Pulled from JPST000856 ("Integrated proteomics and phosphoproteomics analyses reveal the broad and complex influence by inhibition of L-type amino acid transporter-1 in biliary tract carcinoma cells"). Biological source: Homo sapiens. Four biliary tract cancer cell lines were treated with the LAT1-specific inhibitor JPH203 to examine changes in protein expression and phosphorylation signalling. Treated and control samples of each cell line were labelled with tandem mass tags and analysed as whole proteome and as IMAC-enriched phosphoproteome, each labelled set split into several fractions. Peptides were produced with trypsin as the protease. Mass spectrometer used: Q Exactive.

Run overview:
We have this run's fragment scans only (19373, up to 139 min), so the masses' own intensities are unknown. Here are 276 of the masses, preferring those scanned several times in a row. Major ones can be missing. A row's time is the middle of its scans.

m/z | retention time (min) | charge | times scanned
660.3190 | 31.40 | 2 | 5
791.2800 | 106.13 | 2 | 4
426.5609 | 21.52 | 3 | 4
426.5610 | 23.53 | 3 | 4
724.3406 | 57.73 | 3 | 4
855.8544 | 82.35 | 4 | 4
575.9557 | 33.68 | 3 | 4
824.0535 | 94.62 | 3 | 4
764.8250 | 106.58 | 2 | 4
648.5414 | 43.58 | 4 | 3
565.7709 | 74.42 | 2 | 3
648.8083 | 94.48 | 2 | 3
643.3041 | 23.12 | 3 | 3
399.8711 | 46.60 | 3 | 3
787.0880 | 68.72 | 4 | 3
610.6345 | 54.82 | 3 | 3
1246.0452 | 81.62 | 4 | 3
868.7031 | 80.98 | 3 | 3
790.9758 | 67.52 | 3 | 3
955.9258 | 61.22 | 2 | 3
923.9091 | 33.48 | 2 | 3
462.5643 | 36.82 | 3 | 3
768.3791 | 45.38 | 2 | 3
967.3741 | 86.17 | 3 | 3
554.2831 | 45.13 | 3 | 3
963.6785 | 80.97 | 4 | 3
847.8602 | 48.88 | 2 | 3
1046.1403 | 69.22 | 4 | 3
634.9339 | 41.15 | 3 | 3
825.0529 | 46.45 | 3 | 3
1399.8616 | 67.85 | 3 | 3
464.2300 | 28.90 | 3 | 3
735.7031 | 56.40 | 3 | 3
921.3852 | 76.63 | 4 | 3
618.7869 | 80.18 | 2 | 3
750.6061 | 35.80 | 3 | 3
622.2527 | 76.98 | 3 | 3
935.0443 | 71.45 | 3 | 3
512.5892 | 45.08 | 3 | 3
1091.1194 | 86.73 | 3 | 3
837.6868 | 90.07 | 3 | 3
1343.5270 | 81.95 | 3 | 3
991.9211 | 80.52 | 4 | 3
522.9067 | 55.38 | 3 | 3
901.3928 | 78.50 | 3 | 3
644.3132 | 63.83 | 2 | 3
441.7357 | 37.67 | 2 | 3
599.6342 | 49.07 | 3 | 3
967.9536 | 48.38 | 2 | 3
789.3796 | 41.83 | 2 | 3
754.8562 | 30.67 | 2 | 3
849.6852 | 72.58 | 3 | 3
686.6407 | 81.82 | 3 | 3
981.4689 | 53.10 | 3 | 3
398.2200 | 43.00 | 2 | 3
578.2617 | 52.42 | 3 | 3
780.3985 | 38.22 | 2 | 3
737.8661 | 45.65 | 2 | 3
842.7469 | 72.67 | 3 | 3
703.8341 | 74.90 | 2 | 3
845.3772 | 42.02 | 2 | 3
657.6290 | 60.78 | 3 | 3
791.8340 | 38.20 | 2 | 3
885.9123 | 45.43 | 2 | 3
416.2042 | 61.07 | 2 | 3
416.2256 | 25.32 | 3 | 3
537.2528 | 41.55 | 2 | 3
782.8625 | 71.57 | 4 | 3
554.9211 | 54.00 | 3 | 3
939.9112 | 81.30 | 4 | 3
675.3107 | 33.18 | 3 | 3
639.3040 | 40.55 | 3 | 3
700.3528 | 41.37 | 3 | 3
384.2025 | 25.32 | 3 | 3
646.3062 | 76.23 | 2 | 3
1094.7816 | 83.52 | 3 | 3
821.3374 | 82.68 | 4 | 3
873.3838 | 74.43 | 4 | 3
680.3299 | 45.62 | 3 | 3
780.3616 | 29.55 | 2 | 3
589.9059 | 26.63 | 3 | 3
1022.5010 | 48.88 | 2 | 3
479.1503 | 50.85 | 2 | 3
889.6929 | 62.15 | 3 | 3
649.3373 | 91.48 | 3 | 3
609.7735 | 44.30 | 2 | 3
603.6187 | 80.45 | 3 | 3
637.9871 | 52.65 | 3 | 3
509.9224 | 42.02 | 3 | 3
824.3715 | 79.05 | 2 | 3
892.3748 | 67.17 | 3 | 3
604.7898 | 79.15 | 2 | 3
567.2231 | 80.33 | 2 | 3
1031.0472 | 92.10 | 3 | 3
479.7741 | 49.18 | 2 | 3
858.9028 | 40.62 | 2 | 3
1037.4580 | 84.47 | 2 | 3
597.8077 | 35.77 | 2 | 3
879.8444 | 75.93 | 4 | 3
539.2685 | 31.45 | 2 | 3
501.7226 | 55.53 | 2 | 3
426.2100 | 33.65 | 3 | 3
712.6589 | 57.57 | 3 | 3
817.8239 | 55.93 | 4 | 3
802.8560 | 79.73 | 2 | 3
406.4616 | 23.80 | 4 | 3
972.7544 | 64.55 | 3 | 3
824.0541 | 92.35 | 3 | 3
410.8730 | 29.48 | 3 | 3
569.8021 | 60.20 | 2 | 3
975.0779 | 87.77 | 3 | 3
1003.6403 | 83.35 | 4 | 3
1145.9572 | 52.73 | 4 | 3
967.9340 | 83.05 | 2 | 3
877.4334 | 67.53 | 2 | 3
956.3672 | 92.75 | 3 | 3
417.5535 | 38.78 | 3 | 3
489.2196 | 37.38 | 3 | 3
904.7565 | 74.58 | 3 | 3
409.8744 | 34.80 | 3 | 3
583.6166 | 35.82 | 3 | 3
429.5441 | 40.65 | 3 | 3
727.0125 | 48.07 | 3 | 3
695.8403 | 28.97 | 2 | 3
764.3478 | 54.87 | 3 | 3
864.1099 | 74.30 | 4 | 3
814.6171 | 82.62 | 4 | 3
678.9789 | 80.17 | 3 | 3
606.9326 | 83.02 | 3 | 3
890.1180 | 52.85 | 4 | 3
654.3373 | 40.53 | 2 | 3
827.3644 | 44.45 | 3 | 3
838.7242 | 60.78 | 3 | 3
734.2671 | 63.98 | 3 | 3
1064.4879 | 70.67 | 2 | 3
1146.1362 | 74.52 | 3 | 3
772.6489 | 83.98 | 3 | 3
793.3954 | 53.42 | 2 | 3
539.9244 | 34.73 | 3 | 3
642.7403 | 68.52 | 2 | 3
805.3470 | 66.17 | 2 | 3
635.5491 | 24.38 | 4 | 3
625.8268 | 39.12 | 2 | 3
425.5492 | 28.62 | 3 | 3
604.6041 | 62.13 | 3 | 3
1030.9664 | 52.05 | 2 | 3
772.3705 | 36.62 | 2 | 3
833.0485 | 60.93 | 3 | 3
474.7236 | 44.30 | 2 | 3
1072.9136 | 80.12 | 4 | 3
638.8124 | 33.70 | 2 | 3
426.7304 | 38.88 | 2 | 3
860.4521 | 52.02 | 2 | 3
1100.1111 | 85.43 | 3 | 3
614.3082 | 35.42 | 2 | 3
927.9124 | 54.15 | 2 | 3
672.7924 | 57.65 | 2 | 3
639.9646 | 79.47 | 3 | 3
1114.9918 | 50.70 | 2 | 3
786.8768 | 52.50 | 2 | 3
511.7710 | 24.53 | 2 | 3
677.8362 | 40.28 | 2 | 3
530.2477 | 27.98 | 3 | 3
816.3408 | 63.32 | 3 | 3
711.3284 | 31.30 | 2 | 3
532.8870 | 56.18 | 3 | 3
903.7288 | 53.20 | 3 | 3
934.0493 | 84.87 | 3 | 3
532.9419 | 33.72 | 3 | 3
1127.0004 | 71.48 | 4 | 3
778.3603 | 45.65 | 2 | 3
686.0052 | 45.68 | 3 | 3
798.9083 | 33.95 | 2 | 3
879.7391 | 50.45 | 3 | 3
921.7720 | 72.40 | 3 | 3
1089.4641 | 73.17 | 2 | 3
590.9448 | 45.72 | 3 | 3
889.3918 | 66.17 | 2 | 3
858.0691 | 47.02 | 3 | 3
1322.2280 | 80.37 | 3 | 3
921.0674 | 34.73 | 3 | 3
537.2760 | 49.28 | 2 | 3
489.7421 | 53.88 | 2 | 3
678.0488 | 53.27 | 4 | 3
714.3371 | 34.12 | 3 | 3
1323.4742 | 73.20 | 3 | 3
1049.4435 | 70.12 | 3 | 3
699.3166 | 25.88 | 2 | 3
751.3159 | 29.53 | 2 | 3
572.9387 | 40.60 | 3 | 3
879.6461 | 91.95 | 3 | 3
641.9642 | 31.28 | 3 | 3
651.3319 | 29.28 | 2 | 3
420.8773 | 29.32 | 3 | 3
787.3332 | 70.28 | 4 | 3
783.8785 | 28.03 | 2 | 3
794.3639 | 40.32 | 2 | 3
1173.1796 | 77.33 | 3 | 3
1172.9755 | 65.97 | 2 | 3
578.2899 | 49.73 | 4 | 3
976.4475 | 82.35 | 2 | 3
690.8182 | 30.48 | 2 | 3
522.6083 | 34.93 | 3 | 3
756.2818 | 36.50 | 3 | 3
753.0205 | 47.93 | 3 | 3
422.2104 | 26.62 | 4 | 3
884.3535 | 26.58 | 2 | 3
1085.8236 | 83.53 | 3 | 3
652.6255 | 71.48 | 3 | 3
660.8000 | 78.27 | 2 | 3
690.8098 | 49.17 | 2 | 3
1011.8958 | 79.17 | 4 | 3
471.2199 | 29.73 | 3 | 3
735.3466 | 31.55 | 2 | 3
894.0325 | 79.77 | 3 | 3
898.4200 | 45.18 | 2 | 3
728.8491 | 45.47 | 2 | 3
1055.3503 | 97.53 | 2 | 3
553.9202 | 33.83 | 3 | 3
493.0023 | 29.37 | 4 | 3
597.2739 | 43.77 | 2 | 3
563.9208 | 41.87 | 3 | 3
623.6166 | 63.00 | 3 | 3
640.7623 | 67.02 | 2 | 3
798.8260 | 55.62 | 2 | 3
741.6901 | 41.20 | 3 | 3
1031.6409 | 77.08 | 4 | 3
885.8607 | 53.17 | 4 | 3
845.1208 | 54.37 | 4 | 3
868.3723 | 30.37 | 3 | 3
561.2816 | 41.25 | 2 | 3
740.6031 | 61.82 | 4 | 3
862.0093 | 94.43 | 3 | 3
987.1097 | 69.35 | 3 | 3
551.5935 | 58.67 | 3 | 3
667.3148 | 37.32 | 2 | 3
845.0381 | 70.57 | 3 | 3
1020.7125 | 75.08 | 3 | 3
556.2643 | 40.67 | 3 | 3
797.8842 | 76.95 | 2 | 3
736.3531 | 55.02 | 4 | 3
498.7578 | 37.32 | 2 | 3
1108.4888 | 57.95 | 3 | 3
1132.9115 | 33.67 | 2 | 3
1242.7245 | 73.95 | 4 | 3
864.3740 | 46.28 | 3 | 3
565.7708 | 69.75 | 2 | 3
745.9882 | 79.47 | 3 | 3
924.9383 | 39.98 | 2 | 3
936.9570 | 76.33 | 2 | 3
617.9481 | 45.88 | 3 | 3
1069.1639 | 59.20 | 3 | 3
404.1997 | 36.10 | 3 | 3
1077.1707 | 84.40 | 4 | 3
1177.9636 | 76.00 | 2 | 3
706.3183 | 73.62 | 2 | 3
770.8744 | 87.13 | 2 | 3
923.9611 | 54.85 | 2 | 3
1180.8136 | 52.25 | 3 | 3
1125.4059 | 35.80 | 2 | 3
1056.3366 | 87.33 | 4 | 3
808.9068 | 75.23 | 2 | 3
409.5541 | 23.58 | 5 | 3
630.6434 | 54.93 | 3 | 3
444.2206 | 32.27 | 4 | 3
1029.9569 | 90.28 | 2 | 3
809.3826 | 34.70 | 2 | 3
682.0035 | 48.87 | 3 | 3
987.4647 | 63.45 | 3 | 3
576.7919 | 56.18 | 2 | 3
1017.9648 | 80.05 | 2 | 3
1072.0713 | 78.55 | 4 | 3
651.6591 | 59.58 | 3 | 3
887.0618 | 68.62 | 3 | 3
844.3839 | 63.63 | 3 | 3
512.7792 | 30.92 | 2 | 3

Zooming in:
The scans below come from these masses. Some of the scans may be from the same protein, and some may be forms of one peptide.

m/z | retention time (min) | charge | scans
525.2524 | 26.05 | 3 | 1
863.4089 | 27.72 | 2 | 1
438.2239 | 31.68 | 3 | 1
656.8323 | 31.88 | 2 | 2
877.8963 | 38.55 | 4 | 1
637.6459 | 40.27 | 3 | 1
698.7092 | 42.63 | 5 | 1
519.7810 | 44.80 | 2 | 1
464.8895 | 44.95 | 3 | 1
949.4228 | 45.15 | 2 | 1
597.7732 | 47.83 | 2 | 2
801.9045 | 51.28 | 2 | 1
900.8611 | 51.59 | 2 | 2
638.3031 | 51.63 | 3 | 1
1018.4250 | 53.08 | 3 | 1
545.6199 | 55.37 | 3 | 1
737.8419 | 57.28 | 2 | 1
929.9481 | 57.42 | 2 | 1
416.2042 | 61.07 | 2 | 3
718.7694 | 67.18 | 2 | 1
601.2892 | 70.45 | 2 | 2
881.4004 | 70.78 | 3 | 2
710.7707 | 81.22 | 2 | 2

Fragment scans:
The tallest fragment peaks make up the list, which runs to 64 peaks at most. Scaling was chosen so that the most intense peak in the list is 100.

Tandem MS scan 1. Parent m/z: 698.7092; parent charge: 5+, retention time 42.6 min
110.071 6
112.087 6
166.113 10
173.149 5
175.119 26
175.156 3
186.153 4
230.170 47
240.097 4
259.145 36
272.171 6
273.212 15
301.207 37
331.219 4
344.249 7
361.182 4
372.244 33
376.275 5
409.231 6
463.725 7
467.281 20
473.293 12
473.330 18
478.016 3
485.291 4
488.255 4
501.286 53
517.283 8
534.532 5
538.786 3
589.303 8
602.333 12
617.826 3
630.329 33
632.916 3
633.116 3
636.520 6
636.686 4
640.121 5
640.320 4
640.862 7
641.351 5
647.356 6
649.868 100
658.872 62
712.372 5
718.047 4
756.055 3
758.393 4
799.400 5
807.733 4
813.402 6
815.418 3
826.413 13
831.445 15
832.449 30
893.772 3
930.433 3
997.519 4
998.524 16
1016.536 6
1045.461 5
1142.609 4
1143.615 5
Candidate peptides:
* [+229.1629]-AAEEQGDDQDS[+79.9663]EK[+229.1629]S[+79.9663]K[+229.1629]PAGS[+79.9663]DGERR - fairly high, 90%
Ion assignments: 112.087 = imm(R-NH3), 166.113 = y2^2, 175.119 = y1, 230.170 = cleaved tag, 259.145 = y4^2, 273.212 = a1, 301.207 = b1, 331.219 = y2, 344.249 = a2, 372.244 = b2, 463.725 = y9-H3PO4^2, 473.293 = a3, 501.286 = b3, 517.283 = y4, 602.333 = a4, 630.329 = b4, 758.393 = b5, 930.433 = b7, 1045.461 = b8

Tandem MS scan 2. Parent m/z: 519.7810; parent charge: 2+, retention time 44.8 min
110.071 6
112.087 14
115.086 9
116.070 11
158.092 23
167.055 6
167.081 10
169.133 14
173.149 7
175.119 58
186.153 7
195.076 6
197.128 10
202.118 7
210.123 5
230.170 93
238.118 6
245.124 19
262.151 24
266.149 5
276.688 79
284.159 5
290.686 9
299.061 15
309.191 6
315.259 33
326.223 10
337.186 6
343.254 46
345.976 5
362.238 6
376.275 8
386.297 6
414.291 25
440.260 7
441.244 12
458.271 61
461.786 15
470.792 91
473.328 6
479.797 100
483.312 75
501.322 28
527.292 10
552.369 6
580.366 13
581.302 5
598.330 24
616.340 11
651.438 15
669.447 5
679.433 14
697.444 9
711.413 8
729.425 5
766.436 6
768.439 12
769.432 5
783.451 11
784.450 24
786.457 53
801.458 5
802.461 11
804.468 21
Candidate peptides:
* [+229.1629]-IAS[+79.9663]PVSR - high, 99%
Ion assignments: 112.087 = imm(R-NH3), 158.092 = y1-NH3, 169.133 = PV-CO internal, 175.119 = y1, 197.128 = PV internal, 230.170 = cleaved tag, 245.124 = y2-NH3, 262.151 = y2, 266.149 = PVS-H2O internal, 284.159 = PVS internal, 315.259 = a1, 343.254 = b1, 386.297 = a2, 414.291 = b2, 440.260 = y4-H2O, 441.244 = y4-NH3, 458.271 = y4, 470.792 = prec-H3PO4^2, 483.312 = b3-H3PO4, 527.292 = y5-H3PO4, 580.366 = b4-H3PO4, 598.330 = y6-H3PO4, 679.433 = b5-H3PO4

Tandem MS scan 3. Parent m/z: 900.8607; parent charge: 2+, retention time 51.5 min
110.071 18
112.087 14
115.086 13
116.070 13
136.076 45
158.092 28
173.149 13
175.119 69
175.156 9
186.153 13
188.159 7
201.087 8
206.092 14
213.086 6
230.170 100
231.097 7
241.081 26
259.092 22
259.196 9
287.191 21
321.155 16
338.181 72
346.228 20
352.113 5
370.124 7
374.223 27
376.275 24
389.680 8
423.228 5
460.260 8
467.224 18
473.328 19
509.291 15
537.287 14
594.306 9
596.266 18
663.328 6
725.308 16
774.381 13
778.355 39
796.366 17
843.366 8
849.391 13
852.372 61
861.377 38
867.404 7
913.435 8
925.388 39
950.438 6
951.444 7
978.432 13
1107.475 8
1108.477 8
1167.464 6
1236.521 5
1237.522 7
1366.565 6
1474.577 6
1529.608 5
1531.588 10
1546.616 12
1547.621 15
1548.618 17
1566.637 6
Candidate peptides:
* [+229.1629]-GSYGS[+79.9663]DAEEEEYR - high, 99%
Ion assignments: 112.087 = imm(R-NH3), 136.076 = imm(Y), 158.092 = y1-NH3, 175.119 = y1, 201.087 = AE internal, 230.170 = cleaved tag, 231.097 = EE-CO internal, 241.081 = EE-H2O internal, 259.092 = EE internal, 259.196 = a1, 287.191 = b1, 321.155 = y2-NH3, 338.181 = y2, 346.228 = a2, 374.223 = b2, 467.224 = y3, 509.291 = a3, 537.287 = b3, 594.306 = b4, 596.266 = y4, 663.328 = b5-H3PO4, 725.308 = y5, 778.355 = b6-H3PO4, 849.391 = b7-H3PO4, 925.388 = y7, 978.432 = b8-H3PO4, 1107.475 = b9-H3PO4, 1108.477 = b9-H3PO4 M+1, 1236.521 = b10-H3PO4, 1237.522 = b10-H3PO4 M+1

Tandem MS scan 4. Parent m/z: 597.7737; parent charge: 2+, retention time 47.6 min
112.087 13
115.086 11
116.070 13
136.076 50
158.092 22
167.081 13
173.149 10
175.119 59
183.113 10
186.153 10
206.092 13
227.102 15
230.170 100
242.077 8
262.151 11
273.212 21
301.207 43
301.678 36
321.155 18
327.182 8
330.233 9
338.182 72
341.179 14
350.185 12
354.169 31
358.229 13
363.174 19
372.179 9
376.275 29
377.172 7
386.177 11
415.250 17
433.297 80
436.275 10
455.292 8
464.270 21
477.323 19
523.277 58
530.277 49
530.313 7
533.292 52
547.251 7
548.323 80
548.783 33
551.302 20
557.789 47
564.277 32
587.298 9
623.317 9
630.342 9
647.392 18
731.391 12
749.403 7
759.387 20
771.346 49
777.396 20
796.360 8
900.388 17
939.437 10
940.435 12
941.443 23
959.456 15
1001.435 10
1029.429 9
Candidate peptides:
* [+229.1629]-AYS[+79.9663]PEYR - high, 99%
Ion assignments: 112.087 = imm(R-NH3), 136.076 = imm(Y), 158.092 = y1-NH3, 175.119 = y1, 230.170 = cleaved tag, 273.212 = a1, 301.207 = b1, 321.155 = y2-NH3, 338.182 = y2, 436.275 = a2, 464.270 = b2, 533.292 = b3-H3PO4, 547.251 = y4-NH3, 548.783 = prec-H3PO4^2, 564.277 = y4, 630.342 = b4-H3PO4, 759.387 = b5-H3PO4, 796.360 = y6-H3PO4

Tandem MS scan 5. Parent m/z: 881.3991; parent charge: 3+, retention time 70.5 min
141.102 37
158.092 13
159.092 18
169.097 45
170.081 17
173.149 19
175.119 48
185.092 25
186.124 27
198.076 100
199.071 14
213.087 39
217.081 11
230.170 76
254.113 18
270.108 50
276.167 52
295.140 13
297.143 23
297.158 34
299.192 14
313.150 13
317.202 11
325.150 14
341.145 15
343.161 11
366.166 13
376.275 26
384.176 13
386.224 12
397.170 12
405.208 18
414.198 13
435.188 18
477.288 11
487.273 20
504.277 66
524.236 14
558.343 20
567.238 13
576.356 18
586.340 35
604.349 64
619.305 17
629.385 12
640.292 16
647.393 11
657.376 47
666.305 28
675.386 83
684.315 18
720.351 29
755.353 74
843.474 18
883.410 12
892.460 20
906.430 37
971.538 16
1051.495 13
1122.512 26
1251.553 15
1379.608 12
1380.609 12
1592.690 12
Candidate peptides:
* [+229.1629]-SS[+79.9663]TVAPAQPDGAESEWTDVETR - medium, 65%
* [+229.1629]-S[+79.9663]STVAPAQPDGAESEWTDVETR - very low, 35%
The doubt is over which residue is modified.
Ion assignments (best match): 158.092 = y1-NH3, 159.092 = imm(W), 175.119 = y1, 230.170 = cleaved tag, 270.108 = PDG internal, 276.167 = y2, 317.202 = b1, 341.145 = QPD internal, 386.224 = b2-H3PO4, 405.208 = y3, 487.273 = b3-H3PO4, 504.277 = y4, 567.238 = b3-H2O, 586.340 = b4-H3PO4, 619.305 = y5, 657.376 = b5-H3PO4, 666.305 = b4-H2O, 684.315 = b4, 720.351 = y6, 755.353 = b5, 906.430 = y7, 1051.495 = b8, 1122.512 = y9, 1251.553 = y10, 1379.608 = y12, 1380.609 = y12 M+1

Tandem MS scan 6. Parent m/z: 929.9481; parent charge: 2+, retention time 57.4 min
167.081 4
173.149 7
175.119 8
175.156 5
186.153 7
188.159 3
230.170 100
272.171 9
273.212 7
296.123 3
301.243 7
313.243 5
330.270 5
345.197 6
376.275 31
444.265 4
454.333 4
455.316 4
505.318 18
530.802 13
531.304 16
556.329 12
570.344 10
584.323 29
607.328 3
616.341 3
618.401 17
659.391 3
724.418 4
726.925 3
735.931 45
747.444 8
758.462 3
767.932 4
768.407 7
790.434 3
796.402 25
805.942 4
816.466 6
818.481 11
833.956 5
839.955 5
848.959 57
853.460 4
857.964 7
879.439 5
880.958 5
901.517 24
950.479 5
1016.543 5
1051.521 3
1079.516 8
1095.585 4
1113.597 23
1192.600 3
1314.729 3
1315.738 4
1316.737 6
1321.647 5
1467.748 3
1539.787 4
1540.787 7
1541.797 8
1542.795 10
Candidate peptides:
* [+42.0106]-S[+79.9663]DK[+229.1629]PDM[+15.9949]AEIEK[+229.1629] - high, 99%
Ion assignments: 230.170 = cleaved tag, 376.275 = y1, 505.318 = y2, 570.344 = DK[+229.1629]P internal, 584.323 = b3-H3PO4, 618.401 = y3, 735.931 = y9-CH4SO^2, 747.444 = y4, 767.932 = y9^2, 796.402 = b5-H3PO4, 818.481 = y5, 880.958 = prec-H3PO4^2, 901.517 = y6-CH4SO, 1016.543 = y7-CH4SO, 1113.597 = y8-CH4SO

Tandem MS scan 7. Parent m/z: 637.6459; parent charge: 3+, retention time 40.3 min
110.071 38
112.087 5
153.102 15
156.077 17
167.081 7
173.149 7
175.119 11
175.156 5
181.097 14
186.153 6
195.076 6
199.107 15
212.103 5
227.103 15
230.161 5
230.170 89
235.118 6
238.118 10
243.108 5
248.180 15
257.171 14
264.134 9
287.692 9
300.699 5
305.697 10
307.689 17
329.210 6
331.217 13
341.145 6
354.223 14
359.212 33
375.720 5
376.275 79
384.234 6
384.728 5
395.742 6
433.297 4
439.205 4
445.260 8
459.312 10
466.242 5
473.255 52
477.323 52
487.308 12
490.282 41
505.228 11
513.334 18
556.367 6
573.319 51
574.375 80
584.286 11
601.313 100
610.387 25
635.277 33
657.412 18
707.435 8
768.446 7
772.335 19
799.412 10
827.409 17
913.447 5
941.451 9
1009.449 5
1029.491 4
Candidate peptides:
* [+229.1629]-ENQPENSQT[+79.9663]PTK[+229.1629] - high, 98%
Ion assignments: 181.097 = PT-H2O internal, 199.107 = PT internal, 227.103 = PE internal, 230.161 = y2-H2O^2, 230.170 = cleaved tag, 243.108 = NQ internal, 287.692 = y3^2, 329.210 = y4-H3PO4^2, 331.217 = a1, 341.145 = PEN internal, 359.212 = b1, 376.275 = y1, 445.260 = a2, 459.312 = y2-H2O, 473.255 = b2, 477.323 = y2, 556.367 = y3-H2O, 573.319 = a3, 574.375 = y3, 584.286 = b3-NH3, 601.313 = b3, 657.412 = y4-H3PO4, 799.412 = a5, 827.409 = b5, 941.451 = b6

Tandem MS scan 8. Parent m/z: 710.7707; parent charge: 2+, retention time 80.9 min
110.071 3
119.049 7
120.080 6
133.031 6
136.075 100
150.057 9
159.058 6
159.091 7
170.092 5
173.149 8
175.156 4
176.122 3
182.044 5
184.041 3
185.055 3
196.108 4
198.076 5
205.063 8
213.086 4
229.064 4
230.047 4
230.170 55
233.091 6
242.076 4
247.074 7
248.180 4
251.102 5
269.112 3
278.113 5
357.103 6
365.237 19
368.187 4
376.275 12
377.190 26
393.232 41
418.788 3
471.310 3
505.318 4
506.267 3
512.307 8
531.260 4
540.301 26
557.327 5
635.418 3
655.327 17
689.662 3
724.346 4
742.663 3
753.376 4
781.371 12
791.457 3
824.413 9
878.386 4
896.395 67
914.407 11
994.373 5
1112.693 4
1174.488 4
Candidate peptides:
* [+229.1629]-YFDS[+79.9663]GDYNM - high, 99%
Ion assignments: 120.080 = imm(F), 136.075 = imm(Y), 150.057 = y1, 230.170 = cleaved tag, 247.074 = y2-NH3, 278.113 = YN internal, 365.237 = a1, 393.232 = b1, 512.307 = a2, 540.301 = b2, 655.327 = b3, 724.346 = b4-H3PO4, 781.371 = b5-H3PO4, 896.395 = b6-H3PO4, 994.373 = b6

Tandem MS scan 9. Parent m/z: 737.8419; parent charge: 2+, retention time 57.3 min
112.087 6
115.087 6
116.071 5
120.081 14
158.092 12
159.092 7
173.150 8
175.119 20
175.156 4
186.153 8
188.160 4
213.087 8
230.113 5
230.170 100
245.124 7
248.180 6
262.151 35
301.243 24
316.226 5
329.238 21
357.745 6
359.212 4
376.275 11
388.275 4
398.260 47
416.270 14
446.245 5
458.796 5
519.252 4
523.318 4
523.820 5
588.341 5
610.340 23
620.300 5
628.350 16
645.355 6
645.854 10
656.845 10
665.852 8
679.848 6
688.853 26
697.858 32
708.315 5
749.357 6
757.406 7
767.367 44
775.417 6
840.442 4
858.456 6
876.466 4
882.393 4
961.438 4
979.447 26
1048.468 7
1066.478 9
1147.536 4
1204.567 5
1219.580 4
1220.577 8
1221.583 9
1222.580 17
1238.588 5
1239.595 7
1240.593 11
Candidate peptides:
* [+229.1629]-VS[+79.9663]PDFTQESR - high, 99%
Ion assignments: 112.087 = imm(R-NH3), 120.081 = imm(F), 158.092 = y1-NH3, 175.119 = y1, 213.087 = PD internal, 230.113 = TQ internal, 230.170 = cleaved tag, 245.124 = y2-NH3, 262.151 = y2, 301.243 = a1, 329.238 = b1, 398.260 = b2-H3PO4, 519.252 = y4, 610.340 = b4-H3PO4, 620.300 = y5, 688.853 = prec-H3PO4^2, 708.315 = b4, 749.357 = y6-H2O, 757.406 = b5-H3PO4, 767.367 = y6, 858.456 = b6-H3PO4, 882.393 = y7, 961.438 = y8-H2O, 979.447 = y8, 1048.468 = y9-H3PO4, 1066.478 = b7-H2O

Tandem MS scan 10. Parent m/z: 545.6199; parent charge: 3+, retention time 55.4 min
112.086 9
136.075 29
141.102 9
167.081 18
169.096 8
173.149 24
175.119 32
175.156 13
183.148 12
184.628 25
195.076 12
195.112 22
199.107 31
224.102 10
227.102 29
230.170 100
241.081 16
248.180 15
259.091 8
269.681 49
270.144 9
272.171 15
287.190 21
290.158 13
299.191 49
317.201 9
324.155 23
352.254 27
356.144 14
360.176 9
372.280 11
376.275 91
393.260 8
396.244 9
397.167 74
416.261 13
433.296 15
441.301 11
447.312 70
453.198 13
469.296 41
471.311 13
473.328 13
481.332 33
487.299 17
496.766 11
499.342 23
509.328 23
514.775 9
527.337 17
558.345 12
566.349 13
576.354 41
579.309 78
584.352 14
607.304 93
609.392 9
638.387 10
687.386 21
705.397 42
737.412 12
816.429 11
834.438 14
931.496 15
Candidate peptides:
* [+229.1629]-S[+79.9663]PLPPEEEAK[+229.1629] - high, 99%
Ion assignments: 230.170 = cleaved tag, 324.155 = PPE internal, 356.144 = PEE internal, 376.275 = y1, 396.244 = b2-H3PO4, 397.167 = b1, 447.312 = y2, 453.198 = PPEE internal, 509.328 = b3-H3PO4, 514.775 = y7^2, 558.345 = y3-H2O, 576.354 = y3, 579.309 = a3, 607.304 = b3, 687.386 = y4-H2O, 705.397 = y4, 816.429 = y5-H2O, 834.438 = y5, 931.496 = y6

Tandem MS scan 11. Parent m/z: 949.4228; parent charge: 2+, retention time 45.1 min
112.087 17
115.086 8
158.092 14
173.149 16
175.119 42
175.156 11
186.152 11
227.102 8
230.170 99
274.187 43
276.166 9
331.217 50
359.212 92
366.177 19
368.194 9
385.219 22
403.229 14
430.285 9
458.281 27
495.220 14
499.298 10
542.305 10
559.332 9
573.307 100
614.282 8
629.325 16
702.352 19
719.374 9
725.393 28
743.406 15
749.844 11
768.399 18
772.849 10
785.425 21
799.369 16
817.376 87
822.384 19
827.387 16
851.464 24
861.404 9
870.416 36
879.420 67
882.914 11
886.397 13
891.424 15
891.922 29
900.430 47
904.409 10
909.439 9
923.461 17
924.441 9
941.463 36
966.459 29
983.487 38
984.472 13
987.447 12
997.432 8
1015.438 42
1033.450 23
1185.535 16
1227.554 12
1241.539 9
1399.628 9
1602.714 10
Candidate peptides:
* [+229.1629]-EVDEDS[+79.9663]EPEREVR - high, 99%
Ion assignments: 112.087 = imm(R-NH3), 158.092 = y1-NH3, 175.119 = y1, 227.102 = EP internal, 230.170 = cleaved tag, 274.187 = y2, 331.217 = a1, 359.212 = b1, 385.219 = y3-H2O, 403.229 = y3, 430.285 = a2, 458.281 = b2, 542.305 = y4-NH3, 559.332 = y4, 573.307 = b3, 614.282 = y10-H3PO4^2, 702.352 = b4, 768.399 = y6-NH3, 785.425 = y6, 799.369 = b5-H2O, 817.376 = b5, 886.397 = b6-H3PO4, 900.430 = prec-H3PO4^2, 983.487 = y8-H3PO4, 1015.438 = b7-H3PO4, 1227.554 = y10-H3PO4, 1241.539 = b9-H3PO4

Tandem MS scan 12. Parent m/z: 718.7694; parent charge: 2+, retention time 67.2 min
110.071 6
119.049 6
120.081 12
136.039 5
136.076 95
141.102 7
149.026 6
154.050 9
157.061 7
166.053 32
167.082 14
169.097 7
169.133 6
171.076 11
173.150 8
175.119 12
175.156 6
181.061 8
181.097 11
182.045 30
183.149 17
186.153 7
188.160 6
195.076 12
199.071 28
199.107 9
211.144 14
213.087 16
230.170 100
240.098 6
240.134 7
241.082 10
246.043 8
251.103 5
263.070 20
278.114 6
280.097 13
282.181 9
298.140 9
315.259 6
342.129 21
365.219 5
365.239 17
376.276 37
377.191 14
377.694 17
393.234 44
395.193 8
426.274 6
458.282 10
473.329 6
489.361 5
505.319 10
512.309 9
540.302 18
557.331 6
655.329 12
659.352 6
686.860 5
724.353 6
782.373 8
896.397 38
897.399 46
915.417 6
Compared with scan 8, the neutral mass is about 16.00 Da heavier. Shared peaks include that scan's b1, b2 and b3. Shifted by that mass: that scan's y1 to 166.053.
Candidate peptides:
* [+229.1629]-YFDS[+79.9663]GDYNM[+15.9949] - high, 99%
Ion assignments: 120.081 = imm(F), 136.076 = imm(Y), 166.053 = y1, 230.170 = cleaved tag, 263.070 = y2-NH3, 280.097 = y2, 365.239 = a1, 393.234 = b1, 512.309 = a2, 540.302 = b2, 655.329 = b3, 724.353 = b4-H3PO4, 896.397 = b6-H3PO4

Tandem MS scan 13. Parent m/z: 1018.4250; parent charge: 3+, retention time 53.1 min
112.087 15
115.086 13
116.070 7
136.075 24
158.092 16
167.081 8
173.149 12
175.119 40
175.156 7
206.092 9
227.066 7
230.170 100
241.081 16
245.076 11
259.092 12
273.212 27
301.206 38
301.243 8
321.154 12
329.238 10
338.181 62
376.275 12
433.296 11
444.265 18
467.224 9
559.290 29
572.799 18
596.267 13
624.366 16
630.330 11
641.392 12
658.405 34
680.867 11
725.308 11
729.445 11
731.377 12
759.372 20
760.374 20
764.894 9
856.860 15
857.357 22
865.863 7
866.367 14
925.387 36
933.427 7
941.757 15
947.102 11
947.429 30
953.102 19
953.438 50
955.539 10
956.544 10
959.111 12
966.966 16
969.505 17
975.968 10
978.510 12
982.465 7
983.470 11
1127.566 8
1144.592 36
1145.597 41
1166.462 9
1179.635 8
Candidate peptides:
* [+229.1629]-APSRPYQDT[+79.9663]RGSYGS[+79.9663]DAEEEEYR as its M+1 isotope - very low, 30%
* [+229.1629]-APSRPYQDTRGS[+79.9663]YGS[+79.9663]DAEEEEYR as its M+1 isotope - very low, 20%
* [+229.1629]-APSRPYQDTRGSY[+79.9663]GS[+79.9663]DAEEEEYR as its M+1 isotope - very low, 20%
* [+229.1629]-APSRPYQDTRGS[+79.9663]Y[+79.9663]GSDAEEEEYR as its M+1 isotope - very low, 5%
* other - very low, 25%
The doubt is over which residue is modified.
Ion assignments (best match): 112.087 = imm(R-NH3), 136.075 = imm(Y), 158.092 = y1-NH3, 175.119 = y1, 230.170 = cleaved tag, 273.212 = a1, 301.206 = b1, 321.154 = y2-NH3, 338.181 = y2, 467.224 = y3, 572.799 = b8^2, 596.267 = y4, 624.366 = b4-NH3, 641.392 = b4, 725.308 = y5, 925.387 = y7, 1127.566 = b8-NH3, 1144.592 = b8, 1145.597 = b8 M+1, 1166.462 = y10-H3PO4

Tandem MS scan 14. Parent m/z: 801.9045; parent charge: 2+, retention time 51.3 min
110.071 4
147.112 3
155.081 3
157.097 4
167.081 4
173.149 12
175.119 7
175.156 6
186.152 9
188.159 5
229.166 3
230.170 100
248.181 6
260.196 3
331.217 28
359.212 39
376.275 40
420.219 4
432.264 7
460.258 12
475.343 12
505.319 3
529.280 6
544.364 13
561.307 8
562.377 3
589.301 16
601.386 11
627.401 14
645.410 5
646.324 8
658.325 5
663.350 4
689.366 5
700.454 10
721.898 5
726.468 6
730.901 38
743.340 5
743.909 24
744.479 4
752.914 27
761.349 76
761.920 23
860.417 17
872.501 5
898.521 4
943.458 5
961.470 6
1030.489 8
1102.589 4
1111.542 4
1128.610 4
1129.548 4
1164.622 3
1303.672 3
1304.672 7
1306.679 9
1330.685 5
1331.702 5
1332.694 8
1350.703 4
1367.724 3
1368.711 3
Candidate peptides:
* [+229.1629]-ETEGDVTS[+79.9663]VK[+229.1629] - fairly high, 85%
* [+229.1629]-ETEGDVT[+79.9663]SVK[+229.1629] - very low, 10%
The doubt is over which residue is modified.
Ion assignments (best match): 230.170 = cleaved tag, 331.217 = a1, 359.212 = b1, 376.275 = y1, 432.264 = a2, 460.258 = b2, 475.343 = y2, 544.364 = y3-H3PO4, 561.307 = a3, 589.301 = b3, 645.410 = y4-H3PO4, 646.324 = b4, 743.340 = b5-H2O, 744.479 = y5-H3PO4, 752.914 = prec-H3PO4^2, 761.349 = b5, 860.417 = b6, 943.458 = b7-H2O, 961.470 = b7, 1030.489 = b8-H3PO4, 1129.548 = b9-H3PO4

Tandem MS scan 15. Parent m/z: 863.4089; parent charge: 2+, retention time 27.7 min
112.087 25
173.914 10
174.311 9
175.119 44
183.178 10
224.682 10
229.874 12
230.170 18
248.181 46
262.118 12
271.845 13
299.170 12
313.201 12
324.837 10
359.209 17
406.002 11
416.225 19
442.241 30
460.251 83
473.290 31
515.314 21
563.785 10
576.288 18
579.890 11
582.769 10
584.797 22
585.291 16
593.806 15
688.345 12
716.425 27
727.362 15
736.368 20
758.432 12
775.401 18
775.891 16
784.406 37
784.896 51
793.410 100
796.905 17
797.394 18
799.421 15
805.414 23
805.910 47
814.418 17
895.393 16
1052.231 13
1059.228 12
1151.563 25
Candidate peptides:
* [+229.1629]-ERPS[+79.9663]SREDTPSR - very low, 30%
* [+229.1629]-ERPSS[+79.9663]REDTPSR - very low, 25%
* [+229.1629]-ERPSSREDTPS[+79.9663]R - very low, 20%
* [+229.1629]-ERPSSREDT[+79.9663]PSR - very low, 10%
The doubt is over which residue is modified.
Ion assignments (best match): 112.087 = imm(R-NH3), 175.119 = y1, 230.170 = cleaved tag, 359.209 = b1, 442.241 = y4-H2O, 460.251 = y4, 515.314 = b2, 584.797 = b8-H3PO4^2, 727.362 = b11-H3PO4^2, 814.418 = prec-H3PO4^2

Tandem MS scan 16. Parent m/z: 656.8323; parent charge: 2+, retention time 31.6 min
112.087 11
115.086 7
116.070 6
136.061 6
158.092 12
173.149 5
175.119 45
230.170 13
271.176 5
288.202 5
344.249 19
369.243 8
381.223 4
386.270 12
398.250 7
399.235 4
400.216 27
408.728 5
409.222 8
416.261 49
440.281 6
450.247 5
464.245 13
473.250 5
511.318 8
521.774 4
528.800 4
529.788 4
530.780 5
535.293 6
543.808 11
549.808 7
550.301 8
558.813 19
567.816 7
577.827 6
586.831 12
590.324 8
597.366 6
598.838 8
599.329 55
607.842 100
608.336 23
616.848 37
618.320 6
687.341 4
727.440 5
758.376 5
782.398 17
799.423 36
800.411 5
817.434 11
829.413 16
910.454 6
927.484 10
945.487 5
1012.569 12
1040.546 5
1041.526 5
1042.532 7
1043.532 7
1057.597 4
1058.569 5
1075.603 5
Candidate peptides:
* [+229.1629]-RAAS[+79.9663]SDQLR - fairly high, 90%
* [+229.1629]-RAASS[+79.9663]DQLR - very low, 5%
The doubt is over which residue is modified.
Ion assignments (best match): 112.087 = imm(R-NH3), 158.092 = y1-NH3, 175.119 = y1, 230.170 = cleaved tag, 271.176 = y2-NH3, 288.202 = y2, 386.270 = b1, 398.250 = y3-H2O, 399.235 = y3-NH3, 400.216 = b6-H3PO4^2, 416.261 = y3, 440.281 = b2-NH3, 464.245 = b7-H3PO4^2, 511.318 = b3-NH3, 597.366 = b4-H3PO4, 607.842 = prec-H3PO4^2, 618.320 = y5, 687.341 = y6-H3PO4, 758.376 = y7-H3PO4, 799.423 = b6-H3PO4, 829.413 = y8-H3PO4, 927.484 = b7-H3PO4

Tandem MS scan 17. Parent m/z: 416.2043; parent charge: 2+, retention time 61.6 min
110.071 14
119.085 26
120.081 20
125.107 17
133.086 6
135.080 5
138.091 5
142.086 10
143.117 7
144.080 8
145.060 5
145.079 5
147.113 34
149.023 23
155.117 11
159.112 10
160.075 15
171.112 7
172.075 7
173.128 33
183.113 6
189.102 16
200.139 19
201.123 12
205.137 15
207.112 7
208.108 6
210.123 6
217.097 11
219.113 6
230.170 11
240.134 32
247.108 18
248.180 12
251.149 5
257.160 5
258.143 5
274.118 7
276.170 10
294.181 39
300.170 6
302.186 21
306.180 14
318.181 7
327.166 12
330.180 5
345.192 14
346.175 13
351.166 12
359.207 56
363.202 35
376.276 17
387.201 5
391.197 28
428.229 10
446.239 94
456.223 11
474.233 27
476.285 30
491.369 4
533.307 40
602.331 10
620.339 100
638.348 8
Candidate peptides: unknown

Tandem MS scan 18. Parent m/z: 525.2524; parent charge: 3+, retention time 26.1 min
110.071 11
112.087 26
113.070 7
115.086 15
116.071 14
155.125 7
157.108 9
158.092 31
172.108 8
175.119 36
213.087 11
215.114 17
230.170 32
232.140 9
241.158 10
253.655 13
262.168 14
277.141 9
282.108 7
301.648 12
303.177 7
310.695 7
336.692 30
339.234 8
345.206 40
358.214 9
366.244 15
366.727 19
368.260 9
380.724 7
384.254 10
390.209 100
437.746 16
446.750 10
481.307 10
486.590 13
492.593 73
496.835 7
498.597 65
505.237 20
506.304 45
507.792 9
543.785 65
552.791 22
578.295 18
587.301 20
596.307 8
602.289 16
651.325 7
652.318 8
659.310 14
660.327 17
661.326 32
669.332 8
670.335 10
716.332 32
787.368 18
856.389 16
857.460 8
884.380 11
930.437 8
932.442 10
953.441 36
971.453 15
Candidate peptides:
* [+229.1629]-HRPS[+79.9663]AGGPDSAGR - high, 99%
Ion assignments: 110.071 = imm(H), 112.087 = imm(R-NH3), 157.108 = y1-H2O, 158.092 = y1-NH3, 175.119 = y1, 213.087 = PD internal, 215.114 = y2-NH3, 230.170 = cleaved tag, 232.140 = y2, 253.655 = b2-NH3^2, 262.168 = b2^2, 301.648 = y6^2, 303.177 = y3, 310.695 = b3^2, 339.234 = a1, 345.206 = b4-H3PO4^2, 380.724 = b5-H3PO4^2, 390.209 = y4, 437.746 = b7-H3PO4^2, 492.593 = prec-H3PO4^3, 505.237 = y5, 506.304 = b2-NH3, 543.785 = b9-H3PO4^2, 587.301 = b10-H3PO4^2, 602.289 = y6, 651.325 = b12-H3PO4^2, 659.310 = y7, 716.332 = y8, 856.389 = y10-H3PO4, 953.441 = y11-H3PO4

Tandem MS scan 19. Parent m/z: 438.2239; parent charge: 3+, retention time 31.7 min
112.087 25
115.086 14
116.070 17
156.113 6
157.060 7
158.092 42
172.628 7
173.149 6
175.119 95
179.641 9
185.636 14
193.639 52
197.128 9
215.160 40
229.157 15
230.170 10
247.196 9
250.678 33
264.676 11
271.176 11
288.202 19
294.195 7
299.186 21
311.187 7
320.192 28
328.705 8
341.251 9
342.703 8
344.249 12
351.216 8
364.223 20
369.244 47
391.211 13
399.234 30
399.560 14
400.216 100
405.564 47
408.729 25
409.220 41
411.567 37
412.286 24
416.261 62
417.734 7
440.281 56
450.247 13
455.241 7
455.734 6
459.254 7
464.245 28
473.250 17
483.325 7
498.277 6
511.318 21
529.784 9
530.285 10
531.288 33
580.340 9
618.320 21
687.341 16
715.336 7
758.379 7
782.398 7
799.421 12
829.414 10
The same neutral mass as scan 16, at another charge and at about the same time. Recurring here: scan 16's y1, y2, y3 and y5.
Candidate peptides:
* [+229.1629]-RAAS[+79.9663]SDQLR - high, 98%
Ion assignments: 112.087 = imm(R-NH3), 158.092 = y1-NH3, 175.119 = y1, 193.639 = b1^2, 229.157 = b2^2, 230.170 = cleaved tag, 264.676 = b3^2, 271.176 = y2-NH3, 288.202 = y2, 299.186 = b4-H3PO4^2, 342.703 = b5-H3PO4^2, 399.234 = y3-NH3, 400.216 = b6-H3PO4^2, 405.564 = prec-H3PO4^3, 416.261 = y3, 440.281 = b2-NH3, 464.245 = b7-H3PO4^2, 511.318 = b3-NH3, 531.288 = y4, 618.320 = y5, 687.341 = y6-H3PO4, 758.379 = y7-H3PO4, 799.421 = b6-H3PO4, 829.414 = y8-H3PO4

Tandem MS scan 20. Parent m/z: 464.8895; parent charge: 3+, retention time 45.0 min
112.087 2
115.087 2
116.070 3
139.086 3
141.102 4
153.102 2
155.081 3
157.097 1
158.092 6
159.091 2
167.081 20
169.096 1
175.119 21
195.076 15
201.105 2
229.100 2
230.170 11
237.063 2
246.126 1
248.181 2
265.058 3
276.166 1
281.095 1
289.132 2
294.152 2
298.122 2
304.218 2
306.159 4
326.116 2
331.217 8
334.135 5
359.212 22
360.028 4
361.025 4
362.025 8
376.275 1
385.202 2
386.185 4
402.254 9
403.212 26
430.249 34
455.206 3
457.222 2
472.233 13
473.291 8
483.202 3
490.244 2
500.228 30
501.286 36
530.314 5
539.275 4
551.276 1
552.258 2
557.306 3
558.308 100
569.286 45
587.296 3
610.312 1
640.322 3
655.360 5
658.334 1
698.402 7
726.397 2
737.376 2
Candidate peptides:
* [+229.1629]-EAAGPAPS[+79.9663]PMR - high, 99%
Ion assignments: 112.087 = imm(R-NH3), 141.102 = PA-CO internal, 155.081 = GP internal, 158.092 = y1-NH3, 169.096 = PA internal, 175.119 = y1, 201.105 = PM-CO internal, 229.100 = PM internal, 230.170 = cleaved tag, 237.063 = PS[+79.9663]-CO internal, 265.058 = PS[+79.9663] internal, 289.132 = y2-NH3, 306.159 = y2, 331.217 = a1, 334.135 = y5^2, 359.212 = b1, 385.202 = y3-H2O, 386.185 = y3-NH3, 402.254 = a2, 403.212 = y3, 430.249 = b2, 472.233 = y4-H3PO4, 473.291 = a3, 501.286 = b3, 530.314 = a4, 558.308 = b4, 569.286 = y5-H3PO4, 640.322 = y6-H3PO4, 655.360 = b5, 698.402 = a6, 726.397 = b6, 737.376 = y7-H3PO4

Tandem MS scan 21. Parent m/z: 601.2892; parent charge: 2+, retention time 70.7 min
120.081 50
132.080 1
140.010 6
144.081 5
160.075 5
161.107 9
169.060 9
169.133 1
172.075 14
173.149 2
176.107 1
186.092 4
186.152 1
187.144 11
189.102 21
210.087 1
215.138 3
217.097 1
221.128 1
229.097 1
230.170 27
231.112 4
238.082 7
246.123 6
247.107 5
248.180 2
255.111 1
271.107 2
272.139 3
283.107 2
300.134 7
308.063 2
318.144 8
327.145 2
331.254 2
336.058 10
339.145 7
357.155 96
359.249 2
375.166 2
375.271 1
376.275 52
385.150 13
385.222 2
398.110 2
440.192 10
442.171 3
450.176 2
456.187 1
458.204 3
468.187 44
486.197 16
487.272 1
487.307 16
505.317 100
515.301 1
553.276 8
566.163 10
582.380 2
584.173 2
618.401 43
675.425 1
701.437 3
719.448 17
Candidate peptides: none found

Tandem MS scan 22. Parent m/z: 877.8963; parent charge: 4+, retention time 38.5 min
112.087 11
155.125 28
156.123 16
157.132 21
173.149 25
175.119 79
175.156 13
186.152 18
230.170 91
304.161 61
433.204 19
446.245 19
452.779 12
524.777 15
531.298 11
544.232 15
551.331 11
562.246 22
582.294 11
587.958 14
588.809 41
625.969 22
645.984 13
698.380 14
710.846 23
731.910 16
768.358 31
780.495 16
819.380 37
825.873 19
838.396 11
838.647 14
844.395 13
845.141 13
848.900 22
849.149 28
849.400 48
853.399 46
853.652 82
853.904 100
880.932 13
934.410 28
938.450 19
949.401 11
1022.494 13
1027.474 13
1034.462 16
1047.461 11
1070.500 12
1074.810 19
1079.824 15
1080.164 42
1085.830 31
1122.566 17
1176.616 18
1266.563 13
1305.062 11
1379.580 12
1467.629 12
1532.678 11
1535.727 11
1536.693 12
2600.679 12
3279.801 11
Candidate peptides: unknown

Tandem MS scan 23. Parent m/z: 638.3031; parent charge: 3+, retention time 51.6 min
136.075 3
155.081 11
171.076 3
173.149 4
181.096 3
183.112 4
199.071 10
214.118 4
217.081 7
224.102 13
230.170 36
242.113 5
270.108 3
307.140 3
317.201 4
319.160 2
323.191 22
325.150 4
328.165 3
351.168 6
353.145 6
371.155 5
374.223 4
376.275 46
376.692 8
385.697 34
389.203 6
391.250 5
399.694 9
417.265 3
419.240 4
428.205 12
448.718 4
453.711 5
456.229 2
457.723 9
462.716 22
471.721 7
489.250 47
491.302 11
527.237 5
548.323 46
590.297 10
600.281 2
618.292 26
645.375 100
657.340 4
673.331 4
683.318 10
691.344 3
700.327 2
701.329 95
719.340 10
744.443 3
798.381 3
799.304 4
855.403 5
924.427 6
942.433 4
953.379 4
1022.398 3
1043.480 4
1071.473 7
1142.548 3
Candidate peptides:
* [+229.1629]-SGDET[+79.9663]PGSEVPGDK[+229.1629] - high, 99%
Ion assignments: 155.081 = PG internal, 199.071 = SE-H2O internal, 217.081 = SE internal, 224.102 = PGS-H2O internal, 230.170 = cleaved tag, 242.113 = PGS internal, 270.108 = PGD internal, 317.201 = b1, 323.191 = y4^2, 371.155 = PGSE internal, 374.223 = b2, 376.275 = y1, 489.250 = b3, 491.302 = y2, 548.323 = y3, 590.297 = a4, 600.281 = b4-H2O, 618.292 = b4, 645.375 = y4, 701.329 = b5-H3PO4, 744.443 = y5, 798.381 = b6-H3PO4, 799.304 = b5, 855.403 = b7-H3PO4, 942.433 = b8-H3PO4, 953.379 = b7, 1022.398 = b8-H2O, 1071.473 = b9-H3PO4

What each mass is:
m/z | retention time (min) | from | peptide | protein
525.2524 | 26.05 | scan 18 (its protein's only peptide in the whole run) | [+229.1629]-HRPS[+79.9663]AGGPDSAGR | PLCB3 (rests on one peptide)
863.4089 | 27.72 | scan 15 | [+229.1629]-ERPS[+79.9663]SREDTPSR (site uncertain) | TJP2
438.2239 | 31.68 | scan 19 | [+229.1629]-RAAS[+79.9663]SDQLR | TJP2
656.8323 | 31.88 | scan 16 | [+229.1629]-RAAS[+79.9663]SDQLR (site uncertain) | TJP2
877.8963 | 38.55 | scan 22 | unknown | -
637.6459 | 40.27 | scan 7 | [+229.1629]-ENQPENSQT[+79.9663]PTK[+229.1629] | CDC20
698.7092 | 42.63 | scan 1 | [+229.1629]-AAEEQGDDQDS[+79.9663]EK[+229.1629]S[+79.9663]K[+229.1629]PAGS[+79.9663]DGERR | HNRNPUL2
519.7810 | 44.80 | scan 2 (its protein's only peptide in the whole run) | [+229.1629]-IAS[+79.9663]PVSR | POLA1 (rests on one peptide)
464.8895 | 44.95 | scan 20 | [+229.1629]-EAAGPAPS[+79.9663]PMR | CDC20
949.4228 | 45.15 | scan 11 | [+229.1629]-EVDEDS[+79.9663]EPEREVR | USP39
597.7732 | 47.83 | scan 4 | [+229.1629]-AYS[+79.9663]PEYR | TJP2
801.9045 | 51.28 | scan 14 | [+229.1629]-ETEGDVTS[+79.9663]VK[+229.1629] (site uncertain) | CCT8
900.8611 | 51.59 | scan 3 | [+229.1629]-GSYGS[+79.9663]DAEEEEYR | TJP2
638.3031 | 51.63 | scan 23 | [+229.1629]-SGDET[+79.9663]PGSEVPGDK[+229.1629] | HNRNPUL2
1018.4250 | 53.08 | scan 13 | [+229.1629]-APSRPYQDT[+79.9663]RGSYGS[+79.9663]DAEEEEYR as its M+1 isotope (only a guess) | TJP2, if the peptide is right
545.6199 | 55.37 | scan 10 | [+229.1629]-S[+79.9663]PLPPEEEAK[+229.1629] | HNRNPUL2
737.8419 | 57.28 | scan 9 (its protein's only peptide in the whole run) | [+229.1629]-VS[+79.9663]PDFTQESR | TET2 (rests on one peptide)
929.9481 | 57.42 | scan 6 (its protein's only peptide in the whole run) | [+42.0106]-S[+79.9663]DK[+229.1629]PDM[+15.9949]AEIEK[+229.1629] | TMSB4X (rests on one peptide)
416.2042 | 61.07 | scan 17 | unknown | -
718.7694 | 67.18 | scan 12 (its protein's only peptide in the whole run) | [+229.1629]-YFDS[+79.9663]GDYNM[+15.9949] | ENSA (or a close relative) (rests on one peptide)
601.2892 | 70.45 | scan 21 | unknown | -
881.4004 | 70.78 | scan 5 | [+229.1629]-SS[+79.9663]TVAPAQPDGAESEWTDVETR (site uncertain) | KIF23
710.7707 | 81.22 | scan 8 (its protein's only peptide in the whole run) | [+229.1629]-YFDS[+79.9663]GDYNM | ENSA (or a close relative) (rests on one peptide)

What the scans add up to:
- Scans 1, 10 and 23: 3 peptides of Heterogeneous nuclear ribonucleoprotein U-like protein 2 (HNRNPUL2, Q1KMD3). These scans cover residues 161-198 and 228-237 of its 747 residues.
- Scans 3, 4, 15, 16 and 19: 4 peptides of Tight junction protein 2 (TJP2, Q9UDY2). These scans cover residues 264-270, 437-448, 975-983 and 1155-1167 of its 1190 residues. Scan 13 may belong here too.
- Scans 7 and 20: 2 peptides of Cell division cycle protein 20 homolog (CDC20, Q12834). These scans cover residues 34-44 and 98-109 of its 499 residues.